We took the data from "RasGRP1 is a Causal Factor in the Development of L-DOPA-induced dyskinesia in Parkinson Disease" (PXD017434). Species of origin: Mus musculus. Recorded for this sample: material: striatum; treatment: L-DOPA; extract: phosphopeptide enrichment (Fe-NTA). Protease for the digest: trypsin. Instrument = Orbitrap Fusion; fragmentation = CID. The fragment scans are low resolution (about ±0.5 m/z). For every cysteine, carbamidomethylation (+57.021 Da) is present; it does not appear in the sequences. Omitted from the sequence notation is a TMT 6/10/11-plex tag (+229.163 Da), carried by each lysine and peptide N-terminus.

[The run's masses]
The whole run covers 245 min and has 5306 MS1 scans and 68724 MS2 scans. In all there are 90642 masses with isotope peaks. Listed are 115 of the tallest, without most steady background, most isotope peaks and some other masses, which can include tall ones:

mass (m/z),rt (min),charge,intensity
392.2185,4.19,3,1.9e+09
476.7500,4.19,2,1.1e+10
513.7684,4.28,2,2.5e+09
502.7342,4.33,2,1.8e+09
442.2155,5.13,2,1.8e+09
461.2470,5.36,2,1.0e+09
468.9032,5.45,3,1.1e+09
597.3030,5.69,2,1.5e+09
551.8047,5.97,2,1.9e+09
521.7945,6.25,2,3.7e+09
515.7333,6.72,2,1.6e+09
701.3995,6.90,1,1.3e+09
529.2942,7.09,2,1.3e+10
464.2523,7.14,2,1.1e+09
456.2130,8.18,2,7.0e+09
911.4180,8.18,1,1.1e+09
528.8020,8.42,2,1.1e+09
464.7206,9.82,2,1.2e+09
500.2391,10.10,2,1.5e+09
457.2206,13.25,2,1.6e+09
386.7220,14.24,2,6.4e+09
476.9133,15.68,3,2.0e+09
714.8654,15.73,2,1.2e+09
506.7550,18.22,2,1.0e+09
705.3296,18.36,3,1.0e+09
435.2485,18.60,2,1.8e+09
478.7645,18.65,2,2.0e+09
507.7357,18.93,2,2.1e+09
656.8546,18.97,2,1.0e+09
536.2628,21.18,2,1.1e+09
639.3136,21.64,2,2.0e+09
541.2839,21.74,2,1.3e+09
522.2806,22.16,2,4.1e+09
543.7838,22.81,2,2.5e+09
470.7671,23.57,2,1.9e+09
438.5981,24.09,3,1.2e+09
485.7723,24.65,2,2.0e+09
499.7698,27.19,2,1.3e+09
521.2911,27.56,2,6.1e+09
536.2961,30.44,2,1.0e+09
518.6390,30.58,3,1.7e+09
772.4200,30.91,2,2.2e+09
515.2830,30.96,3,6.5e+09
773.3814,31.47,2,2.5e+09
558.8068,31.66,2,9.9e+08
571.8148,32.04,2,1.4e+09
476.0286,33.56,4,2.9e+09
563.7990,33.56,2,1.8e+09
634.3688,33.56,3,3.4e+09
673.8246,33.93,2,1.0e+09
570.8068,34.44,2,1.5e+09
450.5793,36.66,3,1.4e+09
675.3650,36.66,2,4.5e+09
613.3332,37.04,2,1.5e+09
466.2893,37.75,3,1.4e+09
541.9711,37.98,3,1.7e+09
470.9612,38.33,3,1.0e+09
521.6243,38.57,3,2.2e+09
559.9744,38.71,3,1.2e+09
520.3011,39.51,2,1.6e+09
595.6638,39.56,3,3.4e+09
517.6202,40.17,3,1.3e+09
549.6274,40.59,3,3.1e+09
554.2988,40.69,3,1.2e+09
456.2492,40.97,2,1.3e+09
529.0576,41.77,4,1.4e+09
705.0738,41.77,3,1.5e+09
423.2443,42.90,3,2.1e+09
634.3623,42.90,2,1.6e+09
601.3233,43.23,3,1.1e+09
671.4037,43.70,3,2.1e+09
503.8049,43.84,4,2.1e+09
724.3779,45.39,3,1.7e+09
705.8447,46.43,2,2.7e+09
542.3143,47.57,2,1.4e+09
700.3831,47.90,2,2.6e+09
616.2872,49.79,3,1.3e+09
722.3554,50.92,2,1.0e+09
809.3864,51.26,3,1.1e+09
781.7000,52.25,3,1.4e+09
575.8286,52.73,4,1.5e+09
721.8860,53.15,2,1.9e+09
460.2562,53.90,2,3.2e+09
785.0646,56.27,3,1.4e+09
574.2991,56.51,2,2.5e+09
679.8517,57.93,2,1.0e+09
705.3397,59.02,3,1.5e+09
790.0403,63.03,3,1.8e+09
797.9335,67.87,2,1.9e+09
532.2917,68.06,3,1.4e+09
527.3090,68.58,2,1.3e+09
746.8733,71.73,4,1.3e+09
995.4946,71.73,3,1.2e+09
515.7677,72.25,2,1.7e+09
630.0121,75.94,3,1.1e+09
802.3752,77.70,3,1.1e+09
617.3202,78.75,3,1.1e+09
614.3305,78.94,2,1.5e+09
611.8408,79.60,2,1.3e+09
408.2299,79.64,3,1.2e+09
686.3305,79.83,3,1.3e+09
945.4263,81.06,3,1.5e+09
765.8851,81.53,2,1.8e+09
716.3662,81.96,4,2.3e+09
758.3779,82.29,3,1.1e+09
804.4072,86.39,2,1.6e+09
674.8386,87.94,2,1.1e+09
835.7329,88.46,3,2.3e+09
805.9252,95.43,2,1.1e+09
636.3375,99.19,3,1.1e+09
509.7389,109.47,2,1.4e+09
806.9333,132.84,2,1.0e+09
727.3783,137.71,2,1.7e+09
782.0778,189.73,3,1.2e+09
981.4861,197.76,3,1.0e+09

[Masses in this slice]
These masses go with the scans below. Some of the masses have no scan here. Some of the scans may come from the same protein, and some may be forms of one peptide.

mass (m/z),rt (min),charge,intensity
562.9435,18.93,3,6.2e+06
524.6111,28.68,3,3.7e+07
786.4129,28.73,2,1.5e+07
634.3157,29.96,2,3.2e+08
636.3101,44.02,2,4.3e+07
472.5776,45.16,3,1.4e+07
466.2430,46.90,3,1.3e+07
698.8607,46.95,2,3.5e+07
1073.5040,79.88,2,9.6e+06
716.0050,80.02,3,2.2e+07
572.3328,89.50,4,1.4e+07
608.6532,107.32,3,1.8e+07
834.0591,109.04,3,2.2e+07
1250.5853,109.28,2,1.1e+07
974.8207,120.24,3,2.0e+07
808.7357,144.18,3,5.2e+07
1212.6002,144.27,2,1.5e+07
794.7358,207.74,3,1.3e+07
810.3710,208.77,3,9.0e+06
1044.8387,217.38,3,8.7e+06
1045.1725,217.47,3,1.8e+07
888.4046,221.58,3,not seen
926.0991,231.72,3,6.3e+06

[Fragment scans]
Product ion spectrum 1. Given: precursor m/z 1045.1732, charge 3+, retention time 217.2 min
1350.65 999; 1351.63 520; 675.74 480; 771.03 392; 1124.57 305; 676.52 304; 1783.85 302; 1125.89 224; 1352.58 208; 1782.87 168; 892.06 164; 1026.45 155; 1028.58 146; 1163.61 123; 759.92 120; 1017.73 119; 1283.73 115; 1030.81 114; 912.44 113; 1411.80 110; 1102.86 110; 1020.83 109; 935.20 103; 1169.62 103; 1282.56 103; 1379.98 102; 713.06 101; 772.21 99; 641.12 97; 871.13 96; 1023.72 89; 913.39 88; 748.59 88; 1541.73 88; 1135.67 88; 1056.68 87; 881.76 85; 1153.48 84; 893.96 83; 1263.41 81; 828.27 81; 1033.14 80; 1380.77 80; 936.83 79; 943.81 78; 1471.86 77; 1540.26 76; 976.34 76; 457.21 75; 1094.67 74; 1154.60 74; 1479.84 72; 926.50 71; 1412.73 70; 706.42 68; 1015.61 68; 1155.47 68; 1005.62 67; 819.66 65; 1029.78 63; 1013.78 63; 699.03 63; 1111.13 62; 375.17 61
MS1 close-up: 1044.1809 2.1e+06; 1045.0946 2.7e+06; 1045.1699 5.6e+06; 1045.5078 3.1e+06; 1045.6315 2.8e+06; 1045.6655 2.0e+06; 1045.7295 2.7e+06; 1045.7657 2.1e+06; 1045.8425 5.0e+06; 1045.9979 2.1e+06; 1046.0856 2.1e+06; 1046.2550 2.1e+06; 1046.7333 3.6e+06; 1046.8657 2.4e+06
Peak identities: 375.17 y3 +SLR, 1124.57 y10, 1350.65 y12 +PE, 675.74 y12++, 1111.13 y20++, 912.44 b6, 1153.48 b9 +GAL, 1282.56 b10 +E, 1411.80 b11 +E, 706.42 b11++, 771.03 b12++ +E, 1782.87 b14 +LE, 892.06 b14++, 1379.98 b23++, 457.21 b3-H3PO4, 1135.67 b9-H2O, 1154.60 b9 isotope, 1351.63 y12 isotope, 1412.73 b11 isotope
Best candidate: ASS(+79.97)PPYGALEEELEPEPSAFSFLSLR isolated at M+1 (low); alternatively ASSPPY(+79.97)GALEEELEPEPSAFSFLSLR isolated at M+1 (very low); alternatively AS(+79.97)SPPYGALEEELEPEPSAFSFLSLR isolated at M+1 (very low)
Localization is not certain.
Protein: Spermatogenesis-associated protein 2-like protein (Spata2l, Q8BNN1)

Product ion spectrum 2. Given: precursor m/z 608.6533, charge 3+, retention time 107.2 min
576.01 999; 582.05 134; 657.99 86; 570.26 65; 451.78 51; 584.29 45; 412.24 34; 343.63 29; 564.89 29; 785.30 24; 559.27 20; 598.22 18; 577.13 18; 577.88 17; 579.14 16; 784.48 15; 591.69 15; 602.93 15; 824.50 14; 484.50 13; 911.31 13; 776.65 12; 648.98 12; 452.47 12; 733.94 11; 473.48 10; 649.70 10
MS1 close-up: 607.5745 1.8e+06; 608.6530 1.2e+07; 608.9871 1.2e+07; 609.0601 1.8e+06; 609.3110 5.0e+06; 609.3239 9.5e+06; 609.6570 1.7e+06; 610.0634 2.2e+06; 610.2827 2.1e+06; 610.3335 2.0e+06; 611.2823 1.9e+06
Peak identities: 564.89 y11++, 451.78 y13+++ +HS
Best candidate: LEHSGTDGQGELVPR (medium)
Protein: Centrobin (Cntrob, Q8CB62), if the peptide is right

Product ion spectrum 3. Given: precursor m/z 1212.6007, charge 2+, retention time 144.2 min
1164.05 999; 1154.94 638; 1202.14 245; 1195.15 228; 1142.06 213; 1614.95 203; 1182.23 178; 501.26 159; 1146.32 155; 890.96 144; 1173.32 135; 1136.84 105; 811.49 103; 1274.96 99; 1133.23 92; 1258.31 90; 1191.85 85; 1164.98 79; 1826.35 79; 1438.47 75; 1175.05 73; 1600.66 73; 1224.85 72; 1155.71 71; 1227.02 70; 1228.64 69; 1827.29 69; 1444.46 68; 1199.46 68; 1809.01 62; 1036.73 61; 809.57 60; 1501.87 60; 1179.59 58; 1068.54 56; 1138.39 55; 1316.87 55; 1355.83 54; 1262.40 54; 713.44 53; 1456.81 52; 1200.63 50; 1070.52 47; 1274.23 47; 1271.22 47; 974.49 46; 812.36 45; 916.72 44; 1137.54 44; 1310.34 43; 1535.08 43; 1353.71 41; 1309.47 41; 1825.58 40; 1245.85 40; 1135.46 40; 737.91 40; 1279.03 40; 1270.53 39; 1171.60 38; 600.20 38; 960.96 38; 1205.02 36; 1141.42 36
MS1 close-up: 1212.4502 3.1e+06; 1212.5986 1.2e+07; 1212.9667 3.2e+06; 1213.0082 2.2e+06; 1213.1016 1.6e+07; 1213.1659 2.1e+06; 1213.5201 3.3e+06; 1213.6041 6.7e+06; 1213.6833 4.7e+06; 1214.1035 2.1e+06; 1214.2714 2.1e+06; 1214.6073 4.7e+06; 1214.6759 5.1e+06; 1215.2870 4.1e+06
Peak identities: 809.57 y6, 1224.85 y10, 1353.71 y11 +E, 811.49 b5, 1809.01 y15-NH3, 501.26 b3-H3PO4, 713.44 b5-H3PO4, 1164.05 precursor-H3PO4++, 812.36 b5 isotope
Best candidate: TTS(+79.97)PDLFESQSLTSASSK (medium); alternatively TT(+79.97)SPDLFESQSLTSASSK (very low)
Localization is not certain.
Protein: Epsin-2 (Epn2, Q8CHU3), if the peptide is right

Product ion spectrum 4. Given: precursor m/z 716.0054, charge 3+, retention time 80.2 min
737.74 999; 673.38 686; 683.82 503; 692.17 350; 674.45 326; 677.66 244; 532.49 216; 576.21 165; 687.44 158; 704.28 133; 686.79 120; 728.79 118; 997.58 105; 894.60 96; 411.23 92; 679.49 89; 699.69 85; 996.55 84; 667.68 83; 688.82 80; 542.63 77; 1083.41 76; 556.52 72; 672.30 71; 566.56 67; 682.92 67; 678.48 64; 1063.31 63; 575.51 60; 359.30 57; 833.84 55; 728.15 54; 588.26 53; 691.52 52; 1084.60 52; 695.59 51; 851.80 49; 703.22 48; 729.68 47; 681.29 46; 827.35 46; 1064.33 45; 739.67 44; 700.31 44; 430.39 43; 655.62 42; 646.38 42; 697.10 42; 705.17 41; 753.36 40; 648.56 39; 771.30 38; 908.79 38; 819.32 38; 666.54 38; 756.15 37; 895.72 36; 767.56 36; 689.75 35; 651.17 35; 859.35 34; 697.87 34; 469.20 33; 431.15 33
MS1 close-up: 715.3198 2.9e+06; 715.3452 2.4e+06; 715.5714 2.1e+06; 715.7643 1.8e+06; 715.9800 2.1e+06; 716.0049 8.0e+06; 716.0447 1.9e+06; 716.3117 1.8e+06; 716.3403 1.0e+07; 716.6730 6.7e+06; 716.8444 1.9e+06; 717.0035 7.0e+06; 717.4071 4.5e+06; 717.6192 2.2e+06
Peak identities: 359.30 y3 +SPR, 430.39 y4 +A, 532.49 y10++, 576.21 y11++ +S, 688.82 y13++ +PE, 737.74 y14++ +P, 673.38 b5, 996.55 b8 +PPE, 1083.41 b9 +S, 894.60 b16++, 728.79 y14-NH3++ or y14-H2O++, 683.82 precursor-H3PO4+++, 674.45 b5 isotope, 1084.60 b9 isotope
Best candidate: SGDLAPPESPSS(+79.97)PGQASPR (low); alternatively SGDLAPPESPSSPGQAS(+79.97)PR (very low); alternatively SGDLAPPESPS(+79.97)SPGQASPR (very low)
Localization is not certain.
Protein: Spermatogenesis-associated protein 2-like protein (Spata2l, Q8BNN1)

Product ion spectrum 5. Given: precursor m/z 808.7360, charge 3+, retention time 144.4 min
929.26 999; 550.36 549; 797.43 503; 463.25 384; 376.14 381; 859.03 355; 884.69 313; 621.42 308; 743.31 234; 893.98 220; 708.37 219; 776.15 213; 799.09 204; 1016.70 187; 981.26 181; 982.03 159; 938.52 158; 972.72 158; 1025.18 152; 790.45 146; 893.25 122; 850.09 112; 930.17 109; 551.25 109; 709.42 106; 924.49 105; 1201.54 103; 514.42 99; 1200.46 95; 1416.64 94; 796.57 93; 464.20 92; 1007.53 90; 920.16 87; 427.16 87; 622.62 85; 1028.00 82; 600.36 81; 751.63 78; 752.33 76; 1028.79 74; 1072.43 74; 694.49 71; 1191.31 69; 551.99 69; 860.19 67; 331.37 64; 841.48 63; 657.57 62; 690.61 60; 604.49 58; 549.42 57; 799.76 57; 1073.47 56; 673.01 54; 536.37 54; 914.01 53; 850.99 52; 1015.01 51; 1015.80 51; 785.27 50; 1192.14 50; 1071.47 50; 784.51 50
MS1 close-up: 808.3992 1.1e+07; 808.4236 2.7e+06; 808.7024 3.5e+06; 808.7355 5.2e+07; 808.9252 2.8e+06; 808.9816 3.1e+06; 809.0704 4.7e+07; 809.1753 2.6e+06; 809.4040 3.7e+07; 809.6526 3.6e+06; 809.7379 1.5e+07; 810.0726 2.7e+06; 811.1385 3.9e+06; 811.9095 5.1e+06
Peak identities: 376.14 y1 +K, 463.25 y2 +S, 550.36 y3 +S, 621.42 y4 +A, 708.37 y5 +S, 331.37 b1 +T, 924.49 b6, 1071.47 b7 +F, 1200.46 b8 +E, 859.03 b13++, 981.26 b16++ +SAS, 1025.18 b17++ +S, 850.09 b13-H2O++, 929.26 b15-H2O++, 776.15 precursor-H3PO4+++, 464.20 y2 isotope, 551.25 y3 isotope, 709.42 y5 isotope
Best candidate: TTS(+79.97)PDLFESQSLTSASSK (fairly high); alternatively TT(+79.97)SPDLFESQSLTSASSK (very low)
Localization is not certain.
Protein: Epsin-2 (Epn2, Q8CHU3)

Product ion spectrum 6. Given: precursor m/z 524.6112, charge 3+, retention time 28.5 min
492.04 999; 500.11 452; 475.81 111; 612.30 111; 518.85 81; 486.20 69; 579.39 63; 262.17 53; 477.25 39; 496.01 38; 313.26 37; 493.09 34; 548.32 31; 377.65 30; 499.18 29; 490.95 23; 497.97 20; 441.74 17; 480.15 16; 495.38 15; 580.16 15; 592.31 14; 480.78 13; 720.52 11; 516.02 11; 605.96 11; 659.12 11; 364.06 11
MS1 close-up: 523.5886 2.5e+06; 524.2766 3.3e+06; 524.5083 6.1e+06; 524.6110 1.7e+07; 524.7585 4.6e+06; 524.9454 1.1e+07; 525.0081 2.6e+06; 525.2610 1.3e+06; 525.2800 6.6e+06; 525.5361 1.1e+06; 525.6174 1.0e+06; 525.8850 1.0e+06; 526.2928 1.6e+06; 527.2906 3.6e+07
Peak identities: 477.25 y2 +TK, 490.95 b6++, 548.32 b7++ +D, 313.26 b4-H3PO4++, 377.65 b5-H3PO4++, 499.18 b7-H3PO4++, 500.11 y6-H2O++ or y6-NH3++, 492.04 precursor-H3PO4+++, 518.85 precursor-H2O+++
Best candidate: RAVS(+79.97)EQDTK (high)
Protein: Tyrosine 3-monooxygenase (Th, P24529)

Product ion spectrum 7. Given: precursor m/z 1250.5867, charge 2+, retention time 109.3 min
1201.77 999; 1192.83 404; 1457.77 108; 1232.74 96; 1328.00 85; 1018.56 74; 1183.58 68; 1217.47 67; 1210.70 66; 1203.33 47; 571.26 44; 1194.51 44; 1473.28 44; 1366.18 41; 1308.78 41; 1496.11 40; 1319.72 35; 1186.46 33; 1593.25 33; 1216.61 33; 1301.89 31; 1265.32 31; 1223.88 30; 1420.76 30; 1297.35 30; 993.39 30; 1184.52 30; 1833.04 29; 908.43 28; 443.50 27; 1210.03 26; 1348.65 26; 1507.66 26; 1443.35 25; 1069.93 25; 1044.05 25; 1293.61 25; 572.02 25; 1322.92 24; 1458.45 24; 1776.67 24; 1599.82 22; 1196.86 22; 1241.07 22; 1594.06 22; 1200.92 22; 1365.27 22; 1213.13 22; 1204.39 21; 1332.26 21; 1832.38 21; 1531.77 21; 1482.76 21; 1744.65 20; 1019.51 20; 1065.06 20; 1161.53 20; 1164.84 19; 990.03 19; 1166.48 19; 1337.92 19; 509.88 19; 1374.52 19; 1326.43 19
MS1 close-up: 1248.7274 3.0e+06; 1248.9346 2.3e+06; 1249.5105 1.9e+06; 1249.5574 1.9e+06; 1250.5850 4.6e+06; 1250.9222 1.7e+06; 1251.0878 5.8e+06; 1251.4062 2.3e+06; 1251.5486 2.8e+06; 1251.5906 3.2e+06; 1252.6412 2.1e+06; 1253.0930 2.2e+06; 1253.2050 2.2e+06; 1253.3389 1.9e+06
Peak identities: 1232.74 y8, 1319.72 y9 +S, 1507.66 y11 +ST, 993.39 b7, 443.50 b3-H3PO4, 571.26 b4-H3PO4, 1201.77 precursor-H3PO4++
Best candidate: GSS(+79.97)QPNLSTSYSEQEYGK (low); alternatively GS(+79.97)SQPNLSTSYSEQEYGK (very low)
Localization is not certain.
Protein: Epsin-2 (Epn2, Q8CHU3)

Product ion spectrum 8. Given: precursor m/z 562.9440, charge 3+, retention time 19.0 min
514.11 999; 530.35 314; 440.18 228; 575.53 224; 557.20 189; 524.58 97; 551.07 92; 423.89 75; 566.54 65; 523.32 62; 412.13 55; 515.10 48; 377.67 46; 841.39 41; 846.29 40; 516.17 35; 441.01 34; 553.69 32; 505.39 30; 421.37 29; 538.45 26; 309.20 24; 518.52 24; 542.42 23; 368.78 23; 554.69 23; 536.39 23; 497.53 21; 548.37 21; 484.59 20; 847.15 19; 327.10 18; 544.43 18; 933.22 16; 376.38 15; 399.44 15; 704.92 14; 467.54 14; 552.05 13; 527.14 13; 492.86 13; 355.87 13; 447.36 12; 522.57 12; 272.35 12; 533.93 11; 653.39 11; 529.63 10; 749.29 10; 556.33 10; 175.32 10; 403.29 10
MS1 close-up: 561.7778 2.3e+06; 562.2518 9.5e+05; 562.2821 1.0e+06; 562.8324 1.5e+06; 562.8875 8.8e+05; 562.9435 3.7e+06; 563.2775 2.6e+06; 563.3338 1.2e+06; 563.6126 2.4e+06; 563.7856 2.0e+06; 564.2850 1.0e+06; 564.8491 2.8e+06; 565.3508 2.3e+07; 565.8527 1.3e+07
Peak identities: 440.18 y4, 846.29 y7 +PQT(+79.97), 423.89 y7++, 377.67 b6++, 841.39 b7 +S, 421.37 b7++, 523.32 y5-H3PO4, 412.13 b7-H2O++, 524.58 b9-H2O++, 575.53 b10-H3PO4++, 530.35 precursor-H3PO4+++, 557.20 precursor-H2O+++, 441.01 y4 isotope, 847.15 y7 isotope
Best candidate: GASAHTSPQT(+79.97)PPAR (high)
Protein: GTPase-activating Rap/Ran-GAP domain-like protein 3 (Garnl3, Q3V0G7)

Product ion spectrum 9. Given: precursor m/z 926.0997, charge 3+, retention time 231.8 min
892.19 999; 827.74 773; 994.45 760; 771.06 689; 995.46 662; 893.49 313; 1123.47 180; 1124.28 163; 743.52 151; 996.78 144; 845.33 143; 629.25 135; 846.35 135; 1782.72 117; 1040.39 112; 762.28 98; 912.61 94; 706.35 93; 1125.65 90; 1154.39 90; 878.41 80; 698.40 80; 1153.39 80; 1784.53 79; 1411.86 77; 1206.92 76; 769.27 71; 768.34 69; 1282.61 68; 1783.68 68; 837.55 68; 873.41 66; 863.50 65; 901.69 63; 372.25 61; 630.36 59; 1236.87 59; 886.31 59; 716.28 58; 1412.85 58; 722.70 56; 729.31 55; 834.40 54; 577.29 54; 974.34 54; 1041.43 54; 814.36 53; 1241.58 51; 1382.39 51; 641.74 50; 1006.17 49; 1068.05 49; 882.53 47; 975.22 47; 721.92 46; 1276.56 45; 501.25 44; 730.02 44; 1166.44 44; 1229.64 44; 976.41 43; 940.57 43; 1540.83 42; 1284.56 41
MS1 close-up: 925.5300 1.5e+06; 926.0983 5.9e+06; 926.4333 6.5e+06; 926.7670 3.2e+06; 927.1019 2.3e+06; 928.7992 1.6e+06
Peak identities: 768.34 y7, 994.45 y9 +PE, 1123.47 y10 +E, 1040.39 b8, 1153.39 b9 +L, 1282.61 b10 +E, 706.35 b11++ +E, 771.06 b12++ +E, 827.74 b13++ +L, 1782.72 b14 +E, 892.19 b14++, 940.57 b15++ +P, 762.28 b12-H2O++ or b12-NH3++, 1041.43 b8 isotope, 1783.68 b14 isotope
Best candidate: ASSPPY(+79.97)GALEEELEPEPSAFSFL (low); alternatively ASS(+79.97)PPYGALEEELEPEPSAFSFL (very low); alternatively AS(+79.97)SPPYGALEEELEPEPSAFSFL (very low)
Localization is not certain.
Protein: Spermatogenesis-associated protein 2-like protein (Spata2l, Q8BNN1)

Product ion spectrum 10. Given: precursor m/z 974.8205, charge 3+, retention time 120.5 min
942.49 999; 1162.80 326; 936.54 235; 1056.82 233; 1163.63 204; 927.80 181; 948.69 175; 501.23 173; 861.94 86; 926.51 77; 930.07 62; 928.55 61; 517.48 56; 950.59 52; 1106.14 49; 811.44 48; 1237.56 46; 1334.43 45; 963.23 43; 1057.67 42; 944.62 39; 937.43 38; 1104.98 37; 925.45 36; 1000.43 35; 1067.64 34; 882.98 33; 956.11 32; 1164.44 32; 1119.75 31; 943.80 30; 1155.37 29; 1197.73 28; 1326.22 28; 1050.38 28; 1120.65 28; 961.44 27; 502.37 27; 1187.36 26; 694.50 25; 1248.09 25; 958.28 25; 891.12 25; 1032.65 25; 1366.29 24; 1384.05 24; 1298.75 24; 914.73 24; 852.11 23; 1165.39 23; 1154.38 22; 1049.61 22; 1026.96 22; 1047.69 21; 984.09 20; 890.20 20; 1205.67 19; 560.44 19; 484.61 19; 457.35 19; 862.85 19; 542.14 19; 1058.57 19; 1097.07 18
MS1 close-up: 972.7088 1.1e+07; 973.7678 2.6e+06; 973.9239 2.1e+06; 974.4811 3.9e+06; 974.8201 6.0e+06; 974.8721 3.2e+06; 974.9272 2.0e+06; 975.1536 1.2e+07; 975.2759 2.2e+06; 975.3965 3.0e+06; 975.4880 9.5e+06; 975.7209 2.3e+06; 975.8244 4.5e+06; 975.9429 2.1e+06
Peak identities: 961.44 y7, 1119.75 y9 +AS, 861.94 y15++, 926.51 y16++ +E, 1056.82 y18++ +LF, 1162.80 y20++ +PD, 811.44 b5, 501.23 b3-H3PO4, 942.49 precursor-H3PO4+++, 502.37 b3-H3PO4 isotope, 1120.65 y9 isotope
Best candidate: TTS(+79.97)PDLFESQSLTSASSKPSSAR (medium); alternatively TT(+79.97)SPDLFESQSLTSASSKPSSAR (very low); alternatively T(+79.97)TSPDLFESQSLTSASSKPSSAR (very low)
Localization is not certain.
Protein: Epsin-2 (Epn2, Q8CHU3)

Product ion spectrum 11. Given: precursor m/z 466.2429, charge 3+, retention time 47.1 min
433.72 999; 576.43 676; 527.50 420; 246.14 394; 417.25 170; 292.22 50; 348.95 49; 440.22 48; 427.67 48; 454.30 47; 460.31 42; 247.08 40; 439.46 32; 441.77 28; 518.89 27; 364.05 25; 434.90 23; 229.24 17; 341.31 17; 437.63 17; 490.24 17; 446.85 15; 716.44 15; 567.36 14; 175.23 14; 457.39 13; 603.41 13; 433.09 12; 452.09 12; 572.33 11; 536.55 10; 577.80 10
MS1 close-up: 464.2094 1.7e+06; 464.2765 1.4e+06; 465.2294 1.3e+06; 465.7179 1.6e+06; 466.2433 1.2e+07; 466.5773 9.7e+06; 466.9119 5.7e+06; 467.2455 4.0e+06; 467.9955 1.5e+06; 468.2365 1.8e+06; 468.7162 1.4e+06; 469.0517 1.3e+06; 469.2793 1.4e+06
Peak identities: 246.14 y2 +AR, 454.30 b5++, 518.89 b6++ +E, 576.43 b7++ +D, 292.22 b3-H3PO4++, 348.95 b4-H3PO4++, 527.50 b7-H3PO4++, 433.72 precursor-H3PO4+++, 460.31 precursor-H2O+++
Best candidate: RQS(+79.97)LIEDAR (high)
Protein: Tyrosine 3-monooxygenase (Th, P24529)

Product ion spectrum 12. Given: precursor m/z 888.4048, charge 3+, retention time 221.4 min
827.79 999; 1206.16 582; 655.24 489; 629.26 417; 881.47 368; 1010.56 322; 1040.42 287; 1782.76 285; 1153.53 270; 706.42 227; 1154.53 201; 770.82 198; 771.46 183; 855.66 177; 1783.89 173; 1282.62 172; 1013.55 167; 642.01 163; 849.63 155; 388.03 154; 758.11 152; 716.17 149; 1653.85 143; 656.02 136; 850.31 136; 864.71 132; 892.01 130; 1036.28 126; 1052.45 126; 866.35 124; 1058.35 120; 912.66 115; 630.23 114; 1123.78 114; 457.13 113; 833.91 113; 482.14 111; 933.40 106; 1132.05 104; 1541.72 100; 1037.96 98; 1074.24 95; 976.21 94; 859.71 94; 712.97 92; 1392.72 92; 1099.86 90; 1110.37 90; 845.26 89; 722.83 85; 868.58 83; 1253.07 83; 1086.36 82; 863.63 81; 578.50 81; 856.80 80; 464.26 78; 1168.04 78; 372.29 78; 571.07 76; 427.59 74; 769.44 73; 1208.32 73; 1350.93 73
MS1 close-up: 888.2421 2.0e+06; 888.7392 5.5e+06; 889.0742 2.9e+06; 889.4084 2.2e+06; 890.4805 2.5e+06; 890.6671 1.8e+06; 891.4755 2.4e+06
Peak identities: 655.24 y6, 881.47 y8 +PE, 1010.56 y9 +E, 388.03 b2 +AS, 1040.42 b8, 1153.53 b9 +L, 1282.62 b10 +E, 642.01 b10++, 706.42 b11++ +E, 770.82 b12++ +E, 1653.85 b13 +L, 827.79 b13++, 1782.76 b14 +E, 892.01 b14++, 1206.16 b20++, 1123.78 b19-H2O++ or y10, 1154.53 b9 isotope, 1783.89 b14 isotope
Best candidate: ASSPPY(+79.97)GALEEELEPEPSAFSF (fairly high); alternatively ASS(+79.97)PPYGALEEELEPEPSAFSF (very low)
Localization is not certain.
Protein: Spermatogenesis-associated protein 2-like protein (Spata2l, Q8BNN1)

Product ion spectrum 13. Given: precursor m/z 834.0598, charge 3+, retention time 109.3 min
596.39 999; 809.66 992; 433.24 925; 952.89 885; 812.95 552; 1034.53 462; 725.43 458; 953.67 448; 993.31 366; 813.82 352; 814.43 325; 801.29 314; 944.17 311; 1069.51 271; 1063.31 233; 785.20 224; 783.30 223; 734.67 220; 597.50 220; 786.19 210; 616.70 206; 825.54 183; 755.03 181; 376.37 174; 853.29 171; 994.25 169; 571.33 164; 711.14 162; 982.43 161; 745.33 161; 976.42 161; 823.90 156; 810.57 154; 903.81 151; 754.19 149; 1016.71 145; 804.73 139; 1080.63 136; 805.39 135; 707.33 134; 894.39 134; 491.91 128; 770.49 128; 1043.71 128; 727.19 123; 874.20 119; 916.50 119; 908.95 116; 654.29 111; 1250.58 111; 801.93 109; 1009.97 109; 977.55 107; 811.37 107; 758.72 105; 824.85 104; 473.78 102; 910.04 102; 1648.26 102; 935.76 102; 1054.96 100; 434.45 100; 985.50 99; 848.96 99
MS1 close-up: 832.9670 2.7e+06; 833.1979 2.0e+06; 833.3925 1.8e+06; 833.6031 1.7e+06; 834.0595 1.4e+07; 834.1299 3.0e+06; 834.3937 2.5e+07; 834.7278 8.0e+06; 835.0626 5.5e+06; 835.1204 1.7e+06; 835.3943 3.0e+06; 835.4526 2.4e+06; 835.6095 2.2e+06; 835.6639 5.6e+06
Peak identities: 376.37 y1 +K, 433.24 y2 +G, 596.39 y3 +Y, 725.43 y4 +E, 853.29 y5 +Q, 1069.51 y7 +SE, 754.19 y11++, 916.50 y14++ +PNL, 993.31 b7, 1080.63 b8 +S, 952.89 b15++, 1034.53 b16++ +Y, 571.33 b4-H3PO4, 976.42 b7-NH3, 1250.58 b10-H2O, 903.81 b15-H3PO4++, 944.17 b15-H2O++, 985.50 b16-H3PO4++, 491.91 y6++ or b8-H3PO4++, 707.33 y4-H2O or b11-H2O++, 711.14 y10++ or b12-H3PO4++, 982.43 y6 or b8-H3PO4, 1063.31 b17++ or b8-NH3, 801.29 precursor-H3PO4+++, 597.50 y3 isotope, 977.55 b7-NH3 isotope, 994.25 b7 isotope
Best candidate: GS(+79.97)SQPNLSTSYSEQEYGK (low); alternatively GSS(+79.97)QPNLSTSYSEQEYGK (low)
Localization is not certain.
Protein: Epsin-2 (Epn2, Q8CHU3)

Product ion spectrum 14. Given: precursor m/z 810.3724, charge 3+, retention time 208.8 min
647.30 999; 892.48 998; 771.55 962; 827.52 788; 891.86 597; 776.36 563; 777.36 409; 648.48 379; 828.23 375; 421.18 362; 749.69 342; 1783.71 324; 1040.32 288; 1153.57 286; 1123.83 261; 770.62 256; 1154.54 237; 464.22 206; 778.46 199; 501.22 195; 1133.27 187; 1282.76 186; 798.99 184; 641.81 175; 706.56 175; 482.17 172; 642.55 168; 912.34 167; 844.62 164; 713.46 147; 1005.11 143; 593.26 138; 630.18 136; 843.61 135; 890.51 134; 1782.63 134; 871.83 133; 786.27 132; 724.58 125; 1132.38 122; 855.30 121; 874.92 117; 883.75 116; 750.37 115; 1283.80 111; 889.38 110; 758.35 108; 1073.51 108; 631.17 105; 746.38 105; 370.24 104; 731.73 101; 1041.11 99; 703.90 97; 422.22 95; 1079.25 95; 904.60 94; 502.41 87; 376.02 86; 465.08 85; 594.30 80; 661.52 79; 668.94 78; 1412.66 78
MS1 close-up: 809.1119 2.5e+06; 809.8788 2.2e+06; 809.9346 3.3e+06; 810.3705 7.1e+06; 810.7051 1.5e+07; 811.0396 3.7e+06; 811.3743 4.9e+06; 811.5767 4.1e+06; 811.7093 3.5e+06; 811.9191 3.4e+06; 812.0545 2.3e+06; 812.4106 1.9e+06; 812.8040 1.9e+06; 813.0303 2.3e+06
Relative to scan 12, this peptide measures about 234.10 Da lighter. The peaks in common include that scan's b9, b10++, b11++, b13++ and b14++. Moved by the same mass: scan 12's y6 to 421.18 (y4 here), y8 to 647.30 (y6 here), y9 to 776.36 (y7 here).
Peak identities: 421.18 y4, 647.30 y6 +PE, 776.36 y7 +E, 889.38 y8 +L, 912.34 b6, 1153.57 b9 +GAL, 641.81 b10++ +E, 706.56 b11++ +E, 827.52 b13++ +EL, 891.86 b14++ +E, 1005.11 b16++ +PE, 1132.38 b19++ +PSA, 758.35 y7-H2O, 370.24 b2-H2O, 422.22 y4 isotope, 648.48 y6 isotope, 1154.54 b9 isotope
Best candidate: ASS(+79.97)PPYGALEEELEPEPSAF (low); alternatively ASSPPY(+79.97)GALEEELEPEPSAF (very low); alternatively AS(+79.97)SPPYGALEEELEPEPSAF (very low)
Localization is not certain.
Protein: Spermatogenesis-associated protein 2-like protein (Spata2l, Q8BNN1)

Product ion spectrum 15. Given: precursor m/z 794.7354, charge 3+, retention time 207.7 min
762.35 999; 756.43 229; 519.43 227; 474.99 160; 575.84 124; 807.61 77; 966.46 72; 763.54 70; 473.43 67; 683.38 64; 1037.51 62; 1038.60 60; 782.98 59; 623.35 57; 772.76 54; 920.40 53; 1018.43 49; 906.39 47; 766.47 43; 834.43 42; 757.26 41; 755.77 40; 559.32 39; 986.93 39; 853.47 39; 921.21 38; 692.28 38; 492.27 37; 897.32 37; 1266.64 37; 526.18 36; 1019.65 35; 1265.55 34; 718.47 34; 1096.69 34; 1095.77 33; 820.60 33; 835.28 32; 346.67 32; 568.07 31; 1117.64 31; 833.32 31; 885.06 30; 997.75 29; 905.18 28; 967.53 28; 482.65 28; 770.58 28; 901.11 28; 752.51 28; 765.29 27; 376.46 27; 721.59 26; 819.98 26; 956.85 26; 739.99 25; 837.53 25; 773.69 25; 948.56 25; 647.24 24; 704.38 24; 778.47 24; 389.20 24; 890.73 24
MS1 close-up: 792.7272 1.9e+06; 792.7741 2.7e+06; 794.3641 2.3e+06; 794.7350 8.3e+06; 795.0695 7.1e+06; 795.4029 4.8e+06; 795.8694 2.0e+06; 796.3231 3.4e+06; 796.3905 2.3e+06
Peak identities: 389.20 y3 +TIR, 526.18 y4 +H, 623.35 y5 +P, 1018.43 y8 +LDS(+79.97), 1117.64 y9 +V, 559.32 y9++, 492.27 b2 +FD, 853.47 b5 +PYT, 966.46 b6 +L, 1037.51 b7 +A, 519.43 b7++, 575.84 b8++ +I, 1265.55 b9 +D, 692.28 y6-H3PO4, 346.67 y6-H3PO4++, 756.43 y13-H2O++, 474.99 b6-H2O++, 762.35 precursor-H3PO4+++, 967.53 b6 isotope
Best candidate: FDPYTLAIDVLDS(+79.97)PHTIR (high)
Protein: Tyrosine 3-monooxygenase (Th, P24529)

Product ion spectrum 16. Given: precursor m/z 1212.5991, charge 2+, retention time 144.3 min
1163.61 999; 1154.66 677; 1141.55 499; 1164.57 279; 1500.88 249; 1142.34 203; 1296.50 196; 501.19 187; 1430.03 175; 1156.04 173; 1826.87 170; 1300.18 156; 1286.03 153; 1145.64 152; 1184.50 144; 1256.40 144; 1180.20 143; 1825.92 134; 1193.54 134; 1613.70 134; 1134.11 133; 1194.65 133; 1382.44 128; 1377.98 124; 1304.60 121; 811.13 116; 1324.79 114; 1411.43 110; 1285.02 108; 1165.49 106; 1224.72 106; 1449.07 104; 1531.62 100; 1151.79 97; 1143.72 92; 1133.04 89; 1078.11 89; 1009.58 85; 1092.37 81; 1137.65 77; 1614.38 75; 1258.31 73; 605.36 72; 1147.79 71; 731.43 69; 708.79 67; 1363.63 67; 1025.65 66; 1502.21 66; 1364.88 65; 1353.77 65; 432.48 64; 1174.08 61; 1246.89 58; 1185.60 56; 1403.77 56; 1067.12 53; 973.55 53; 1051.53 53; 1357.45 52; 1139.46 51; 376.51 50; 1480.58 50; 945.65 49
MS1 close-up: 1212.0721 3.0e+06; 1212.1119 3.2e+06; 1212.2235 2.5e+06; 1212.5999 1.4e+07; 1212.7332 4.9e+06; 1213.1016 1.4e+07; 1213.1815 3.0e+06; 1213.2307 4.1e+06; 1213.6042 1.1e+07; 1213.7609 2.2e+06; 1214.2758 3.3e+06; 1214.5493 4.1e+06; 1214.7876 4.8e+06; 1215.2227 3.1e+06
Peak identities: 376.51 y1 +K, 1009.58 y8, 1137.65 y9 +Q, 1224.72 y10 +S, 1353.77 y11 +E, 1500.88 y12 +F, 1613.70 y13 +L, 1825.92 y15 +PD, 432.48 b2 +TT, 811.13 b5 +S(+79.97)PD, 501.19 b3-H3PO4, 973.55 b7-H3PO4, 1163.61 precursor-H3PO4++, 1826.87 y15 isotope
Best candidate: TTS(+79.97)PDLFESQSLTSASSK (fairly high)
Protein: Epsin-2 (Epn2, Q8CHU3)

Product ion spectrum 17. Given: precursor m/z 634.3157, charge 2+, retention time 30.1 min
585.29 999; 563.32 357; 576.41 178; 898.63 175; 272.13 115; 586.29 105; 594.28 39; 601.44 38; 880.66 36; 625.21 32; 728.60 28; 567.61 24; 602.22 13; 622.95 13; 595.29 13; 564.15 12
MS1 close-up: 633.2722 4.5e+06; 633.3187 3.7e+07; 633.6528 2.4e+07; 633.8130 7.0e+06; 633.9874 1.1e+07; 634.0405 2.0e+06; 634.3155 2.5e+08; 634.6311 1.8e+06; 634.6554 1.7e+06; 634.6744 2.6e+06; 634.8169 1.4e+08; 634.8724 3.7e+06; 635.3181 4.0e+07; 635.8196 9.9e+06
Peak identities: 272.13 y2 +PR, 728.60 b5, 898.63 b7-H3PO4, 601.44 a4, 585.29 precursor-H3PO4++, 625.21 precursor-H2O++
Best candidate: QAEAVTS(+79.97)PR (medium); alternatively QAEAVT(+79.97)SPR (very low)
Localization is not certain.
Protein: Tyrosine 3-monooxygenase (Th, P24529)

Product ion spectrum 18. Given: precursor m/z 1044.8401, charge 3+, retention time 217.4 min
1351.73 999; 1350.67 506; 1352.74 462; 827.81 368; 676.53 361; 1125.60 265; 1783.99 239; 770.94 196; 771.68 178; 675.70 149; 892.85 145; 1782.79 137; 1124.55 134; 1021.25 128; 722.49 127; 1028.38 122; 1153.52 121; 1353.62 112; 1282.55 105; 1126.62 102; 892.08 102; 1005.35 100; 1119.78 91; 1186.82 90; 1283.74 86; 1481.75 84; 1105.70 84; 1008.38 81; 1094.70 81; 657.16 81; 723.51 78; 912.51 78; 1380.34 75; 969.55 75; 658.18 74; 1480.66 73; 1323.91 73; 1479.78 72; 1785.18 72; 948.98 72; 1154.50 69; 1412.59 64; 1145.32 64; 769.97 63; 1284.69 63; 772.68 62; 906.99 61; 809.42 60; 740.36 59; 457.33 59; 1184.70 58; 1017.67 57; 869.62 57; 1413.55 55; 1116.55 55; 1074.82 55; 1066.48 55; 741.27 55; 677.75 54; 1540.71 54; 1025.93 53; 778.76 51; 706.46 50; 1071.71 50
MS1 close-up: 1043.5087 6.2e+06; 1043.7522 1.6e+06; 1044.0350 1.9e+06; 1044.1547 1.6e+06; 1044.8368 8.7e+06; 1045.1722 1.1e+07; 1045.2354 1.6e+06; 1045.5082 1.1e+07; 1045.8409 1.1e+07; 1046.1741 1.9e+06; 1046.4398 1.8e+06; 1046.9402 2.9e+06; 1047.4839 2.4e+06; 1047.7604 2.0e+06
Against scan 12, this peptide measures about 469.31 Da heavier. Shared peaks include scan 12's b9, b10, b12++, b13++, b14 and b14++. Moved by the same mass: that scan's y6 to 1124.55 (y10 here), y8 to 1350.67 (y12 here).
Peak identities: 722.49 y6, 1124.55 y10, 1350.67 y12 +PE, 675.70 y12++, 740.36 y13++ +E, 912.51 b6, 969.55 b7 +G, 1153.52 b9 +AL, 1282.55 b10 +E, 1540.71 b12 +EE, 770.94 b12++, 827.81 b13++ +L, 1782.79 b14 +E, 892.08 b14++, 1005.35 b16++ +PE, 457.33 b3-H3PO4, 1184.70 b10-H3PO4, 1125.60 a9, 723.51 y6 isotope, 1154.50 b9 isotope, 1283.74 b10 isotope
Best candidate: ASS(+79.97)PPYGALEEELEPEPSAFSFLSLR (medium); alternatively AS(+79.97)SPPYGALEEELEPEPSAFSFLSLR (very low)
Localization is not certain.
Protein: Spermatogenesis-associated protein 2-like protein (Spata2l, Q8BNN1)

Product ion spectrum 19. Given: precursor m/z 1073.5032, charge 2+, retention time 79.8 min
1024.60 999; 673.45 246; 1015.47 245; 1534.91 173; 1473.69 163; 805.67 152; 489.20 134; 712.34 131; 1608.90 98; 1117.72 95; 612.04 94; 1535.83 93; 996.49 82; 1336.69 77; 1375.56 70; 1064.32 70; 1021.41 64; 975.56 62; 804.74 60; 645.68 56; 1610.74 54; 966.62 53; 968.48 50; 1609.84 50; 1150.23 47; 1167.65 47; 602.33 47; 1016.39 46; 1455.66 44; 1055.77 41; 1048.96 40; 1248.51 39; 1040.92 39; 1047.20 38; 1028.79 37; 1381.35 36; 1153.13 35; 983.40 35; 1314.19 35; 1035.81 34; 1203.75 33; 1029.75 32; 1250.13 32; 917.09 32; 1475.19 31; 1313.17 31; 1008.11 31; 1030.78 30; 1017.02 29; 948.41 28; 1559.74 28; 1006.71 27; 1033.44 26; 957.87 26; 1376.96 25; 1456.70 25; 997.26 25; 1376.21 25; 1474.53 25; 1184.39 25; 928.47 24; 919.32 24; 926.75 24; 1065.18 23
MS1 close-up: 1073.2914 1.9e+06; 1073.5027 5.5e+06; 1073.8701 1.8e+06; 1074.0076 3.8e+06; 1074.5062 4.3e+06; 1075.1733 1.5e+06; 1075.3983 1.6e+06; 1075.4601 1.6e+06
Peak identities: 712.34 y7, 983.40 y10 +PSS, 1473.69 y14, 489.20 b3 +SGD, 602.33 b4 +L, 673.45 b5 +A, 996.49 b8 +PPE, 1375.56 y14-H3PO4, 1455.66 y14-H2O, 1559.74 y16-H3PO4, 1336.69 b12-H3PO4, 968.48 a8, 1024.60 precursor-H3PO4++, 1474.53 y14 isotope
Best candidate: SGDLAPPES(+79.97)PSSPGQASPR (medium); alternatively SGDLAPPESPSS(+79.97)PGQASPR (very low)
Localization is not certain.
Protein: Spermatogenesis-associated protein 2-like protein (Spata2l, Q8BNN1)

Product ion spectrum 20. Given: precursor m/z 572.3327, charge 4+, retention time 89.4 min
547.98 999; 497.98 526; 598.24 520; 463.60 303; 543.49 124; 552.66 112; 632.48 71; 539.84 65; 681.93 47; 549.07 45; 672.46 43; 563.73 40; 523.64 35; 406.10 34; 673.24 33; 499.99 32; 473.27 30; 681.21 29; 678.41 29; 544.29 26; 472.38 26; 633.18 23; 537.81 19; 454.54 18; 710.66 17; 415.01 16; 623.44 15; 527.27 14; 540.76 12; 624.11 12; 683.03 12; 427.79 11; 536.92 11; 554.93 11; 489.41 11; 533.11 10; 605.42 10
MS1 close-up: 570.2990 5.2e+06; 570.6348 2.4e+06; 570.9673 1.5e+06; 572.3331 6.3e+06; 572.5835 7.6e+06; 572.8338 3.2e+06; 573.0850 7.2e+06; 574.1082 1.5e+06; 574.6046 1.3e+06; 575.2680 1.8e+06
Peak identities: -
Best candidate: not identified

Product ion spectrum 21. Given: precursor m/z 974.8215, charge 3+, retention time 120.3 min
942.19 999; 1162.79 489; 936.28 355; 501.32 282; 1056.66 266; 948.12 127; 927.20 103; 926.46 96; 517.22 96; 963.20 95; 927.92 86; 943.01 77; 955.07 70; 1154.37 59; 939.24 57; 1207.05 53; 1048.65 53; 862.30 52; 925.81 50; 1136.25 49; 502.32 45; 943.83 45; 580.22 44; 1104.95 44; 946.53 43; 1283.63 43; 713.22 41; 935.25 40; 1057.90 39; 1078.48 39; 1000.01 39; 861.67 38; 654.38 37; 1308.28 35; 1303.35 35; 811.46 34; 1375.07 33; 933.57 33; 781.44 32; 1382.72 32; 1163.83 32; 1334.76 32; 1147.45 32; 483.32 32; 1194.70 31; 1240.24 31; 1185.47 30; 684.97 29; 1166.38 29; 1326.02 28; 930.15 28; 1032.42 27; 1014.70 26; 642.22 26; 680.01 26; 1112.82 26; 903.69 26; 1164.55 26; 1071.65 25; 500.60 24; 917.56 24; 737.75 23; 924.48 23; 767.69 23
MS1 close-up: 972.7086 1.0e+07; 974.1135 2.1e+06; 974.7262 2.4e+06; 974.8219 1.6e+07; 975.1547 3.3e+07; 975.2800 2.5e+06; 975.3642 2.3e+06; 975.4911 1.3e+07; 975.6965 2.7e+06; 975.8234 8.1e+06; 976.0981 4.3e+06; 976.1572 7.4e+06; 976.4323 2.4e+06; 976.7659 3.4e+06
Compared with scan 5, this peptide measures about 498.26 Da heavier. Recurring here: scan 5's b6 and b7. Shifted by that mass: that scan's y3 to 1048.65 (y8 here).
Peak identities: 517.22 y5, 1048.65 y8 +SSK, 654.38 y11++ +TSA, 926.46 y16++, 1056.66 y18++ +LF, 1162.79 y20++ +PD, 811.46 b5, 924.48 b6 +L, 1071.65 b7 +F, 501.32 b3-H3PO4, 1326.02 b22-H3PO4++, 942.19 precursor-H3PO4+++, 502.32 b3-H3PO4 isotope
Best candidate: TTS(+79.97)PDLFESQSLTSASSKPSSAR (medium); alternatively T(+79.97)TSPDLFESQSLTSASSKPSSAR (very low); alternatively TT(+79.97)SPDLFESQSLTSASSKPSSAR (very low)
Localization is not certain.
Protein: Epsin-2 (Epn2, Q8CHU3)

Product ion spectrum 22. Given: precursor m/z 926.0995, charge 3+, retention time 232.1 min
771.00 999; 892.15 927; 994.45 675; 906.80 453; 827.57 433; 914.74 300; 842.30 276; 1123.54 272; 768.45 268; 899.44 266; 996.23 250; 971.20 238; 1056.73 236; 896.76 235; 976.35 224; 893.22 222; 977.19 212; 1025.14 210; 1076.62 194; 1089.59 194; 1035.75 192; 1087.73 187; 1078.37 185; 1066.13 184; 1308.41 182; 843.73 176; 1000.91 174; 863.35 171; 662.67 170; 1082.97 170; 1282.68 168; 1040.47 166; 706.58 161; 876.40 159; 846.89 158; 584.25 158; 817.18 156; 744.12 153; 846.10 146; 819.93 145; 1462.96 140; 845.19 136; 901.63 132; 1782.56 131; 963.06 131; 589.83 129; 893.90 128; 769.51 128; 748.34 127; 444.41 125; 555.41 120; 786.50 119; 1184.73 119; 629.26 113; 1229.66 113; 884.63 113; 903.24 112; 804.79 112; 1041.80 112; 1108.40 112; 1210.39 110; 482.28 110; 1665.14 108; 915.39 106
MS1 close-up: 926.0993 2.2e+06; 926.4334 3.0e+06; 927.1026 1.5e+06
Compared with scan 12, the neutral mass is about 113.08 Da heavier. The peaks in common include that scan's b8, b10, b11++, b12++, b13++ and b14++. Moved by the same mass: scan 12's y6 to 768.45 (y7 here), y8 to 994.45 (y9 here), y9 to 1123.54 (y10 here).
Peak identities: 584.25 y5, 768.45 y7 +PS, 994.45 y9 +PE, 1123.54 y10 +E, 1040.47 b8, 1282.68 b10 +LE, 706.58 b11++ +E, 771.00 b12++ +E, 827.57 b13++ +L, 892.15 b14++ +E, 996.23 b16-H2O++, 769.51 y7 isotope
Best candidate: ASSPPY(+79.97)GALEEELEPEPSAFSFL (low); alternatively ASS(+79.97)PPYGALEEELEPEPSAFSFL (very low); alternatively AS(+79.97)SPPYGALEEELEPEPSAFSFL (very low)
Localization is not certain.
Protein: Spermatogenesis-associated protein 2-like protein (Spata2l, Q8BNN1)

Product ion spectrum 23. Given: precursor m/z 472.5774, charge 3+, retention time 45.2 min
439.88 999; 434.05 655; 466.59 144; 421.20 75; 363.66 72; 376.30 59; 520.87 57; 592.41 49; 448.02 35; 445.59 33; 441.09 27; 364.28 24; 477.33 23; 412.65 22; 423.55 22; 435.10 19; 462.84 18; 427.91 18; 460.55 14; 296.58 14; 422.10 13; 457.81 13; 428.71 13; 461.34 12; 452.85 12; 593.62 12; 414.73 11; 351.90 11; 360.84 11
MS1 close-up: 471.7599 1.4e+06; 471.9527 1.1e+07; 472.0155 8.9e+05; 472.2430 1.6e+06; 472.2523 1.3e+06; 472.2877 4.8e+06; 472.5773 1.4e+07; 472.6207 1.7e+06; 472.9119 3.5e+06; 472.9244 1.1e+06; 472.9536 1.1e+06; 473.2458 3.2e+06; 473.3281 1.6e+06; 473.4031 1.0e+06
Peak identities: 376.30 y1 +K, 477.33 y2 +T, 592.41 y3 +D, 520.87 b7++, 363.66 b5-H3PO4++, 421.20 b6-H3PO4++, 439.88 precursor-H3PO4+++, 466.59 precursor-H2O+++
Best candidate: AVS(+79.97)EQDTK (medium)
Protein: Tyrosine 3-monooxygenase (Th, P24529), if the peptide is right

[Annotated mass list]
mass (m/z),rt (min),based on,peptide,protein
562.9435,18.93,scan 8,GASAHTSPQT(+79.97)PPAR,Garnl3
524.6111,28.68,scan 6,RAVS(+79.97)EQDTK,Th
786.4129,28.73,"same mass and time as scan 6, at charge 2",RAVS(+79.97)EQDTK,Th
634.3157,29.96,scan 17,QAEAVTS(+79.97)PR (site uncertain),Th
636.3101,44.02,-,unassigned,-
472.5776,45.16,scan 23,AVS(+79.97)EQDTK (uncertain),"Th, if the peptide is right"
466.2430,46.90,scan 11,RQS(+79.97)LIEDAR,Th
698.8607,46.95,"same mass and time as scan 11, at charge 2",RQS(+79.97)LIEDAR,Th
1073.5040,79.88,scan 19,SGDLAPPES(+79.97)PSSPGQASPR (site uncertain),Spata2l
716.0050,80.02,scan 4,SGDLAPPESPSS(+79.97)PGQASPR (site uncertain),Spata2l
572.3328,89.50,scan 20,unassigned,-
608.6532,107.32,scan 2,LEHSGTDGQGELVPR (uncertain),"Cntrob, if the peptide is right"
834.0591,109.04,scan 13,GS(+79.97)SQPNLSTSYSEQEYGK (site uncertain),Epn2
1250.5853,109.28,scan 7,GSS(+79.97)QPNLSTSYSEQEYGK (site uncertain),Epn2
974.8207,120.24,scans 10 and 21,TTS(+79.97)PDLFESQSLTSASSKPSSAR (site uncertain),Epn2
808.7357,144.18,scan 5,TTS(+79.97)PDLFESQSLTSASSK (site uncertain),Epn2
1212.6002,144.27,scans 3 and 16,TTS(+79.97)PDLFESQSLTSASSK,Epn2
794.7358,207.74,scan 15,FDPYTLAIDVLDS(+79.97)PHTIR,Th
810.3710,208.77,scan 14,ASS(+79.97)PPYGALEEELEPEPSAF (site uncertain),Spata2l
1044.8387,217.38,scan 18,ASS(+79.97)PPYGALEEELEPEPSAFSFLSLR (site uncertain),Spata2l
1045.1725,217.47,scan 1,ASS(+79.97)PPYGALEEELEPEPSAFSFLSLR isolated at M+1 (site uncertain),Spata2l
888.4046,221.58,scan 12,ASSPPY(+79.97)GALEEELEPEPSAFSF (site uncertain),Spata2l
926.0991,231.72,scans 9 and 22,ASSPPY(+79.97)GALEEELEPEPSAFSFL (site uncertain),Spata2l

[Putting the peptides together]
- Scans 1, 4, 9, 12, 14, 18, 19 and 22: 5 peptides of Spermatogenesis-associated protein 2-like protein (Spata2l, Q8BNN1). These scans cover residues 287-312 and 318-336 of its 426 residues.
- Scans 5, 7, 10, 13, 16 and 21: 3 peptides of Epsin-2 (Epn2, Q8CHU3). These scans cover residues 171-188 and 441-463 of its 595 residues. Scan 3 may belong here too.
- Scans 6, 11, 15 and 17: 4 peptides of Tyrosine 3-monooxygenase (Th, P24529). These scans cover residues 16-33, 38-46 and 460-477 of its 498 residues. Scan 23 may belong here too.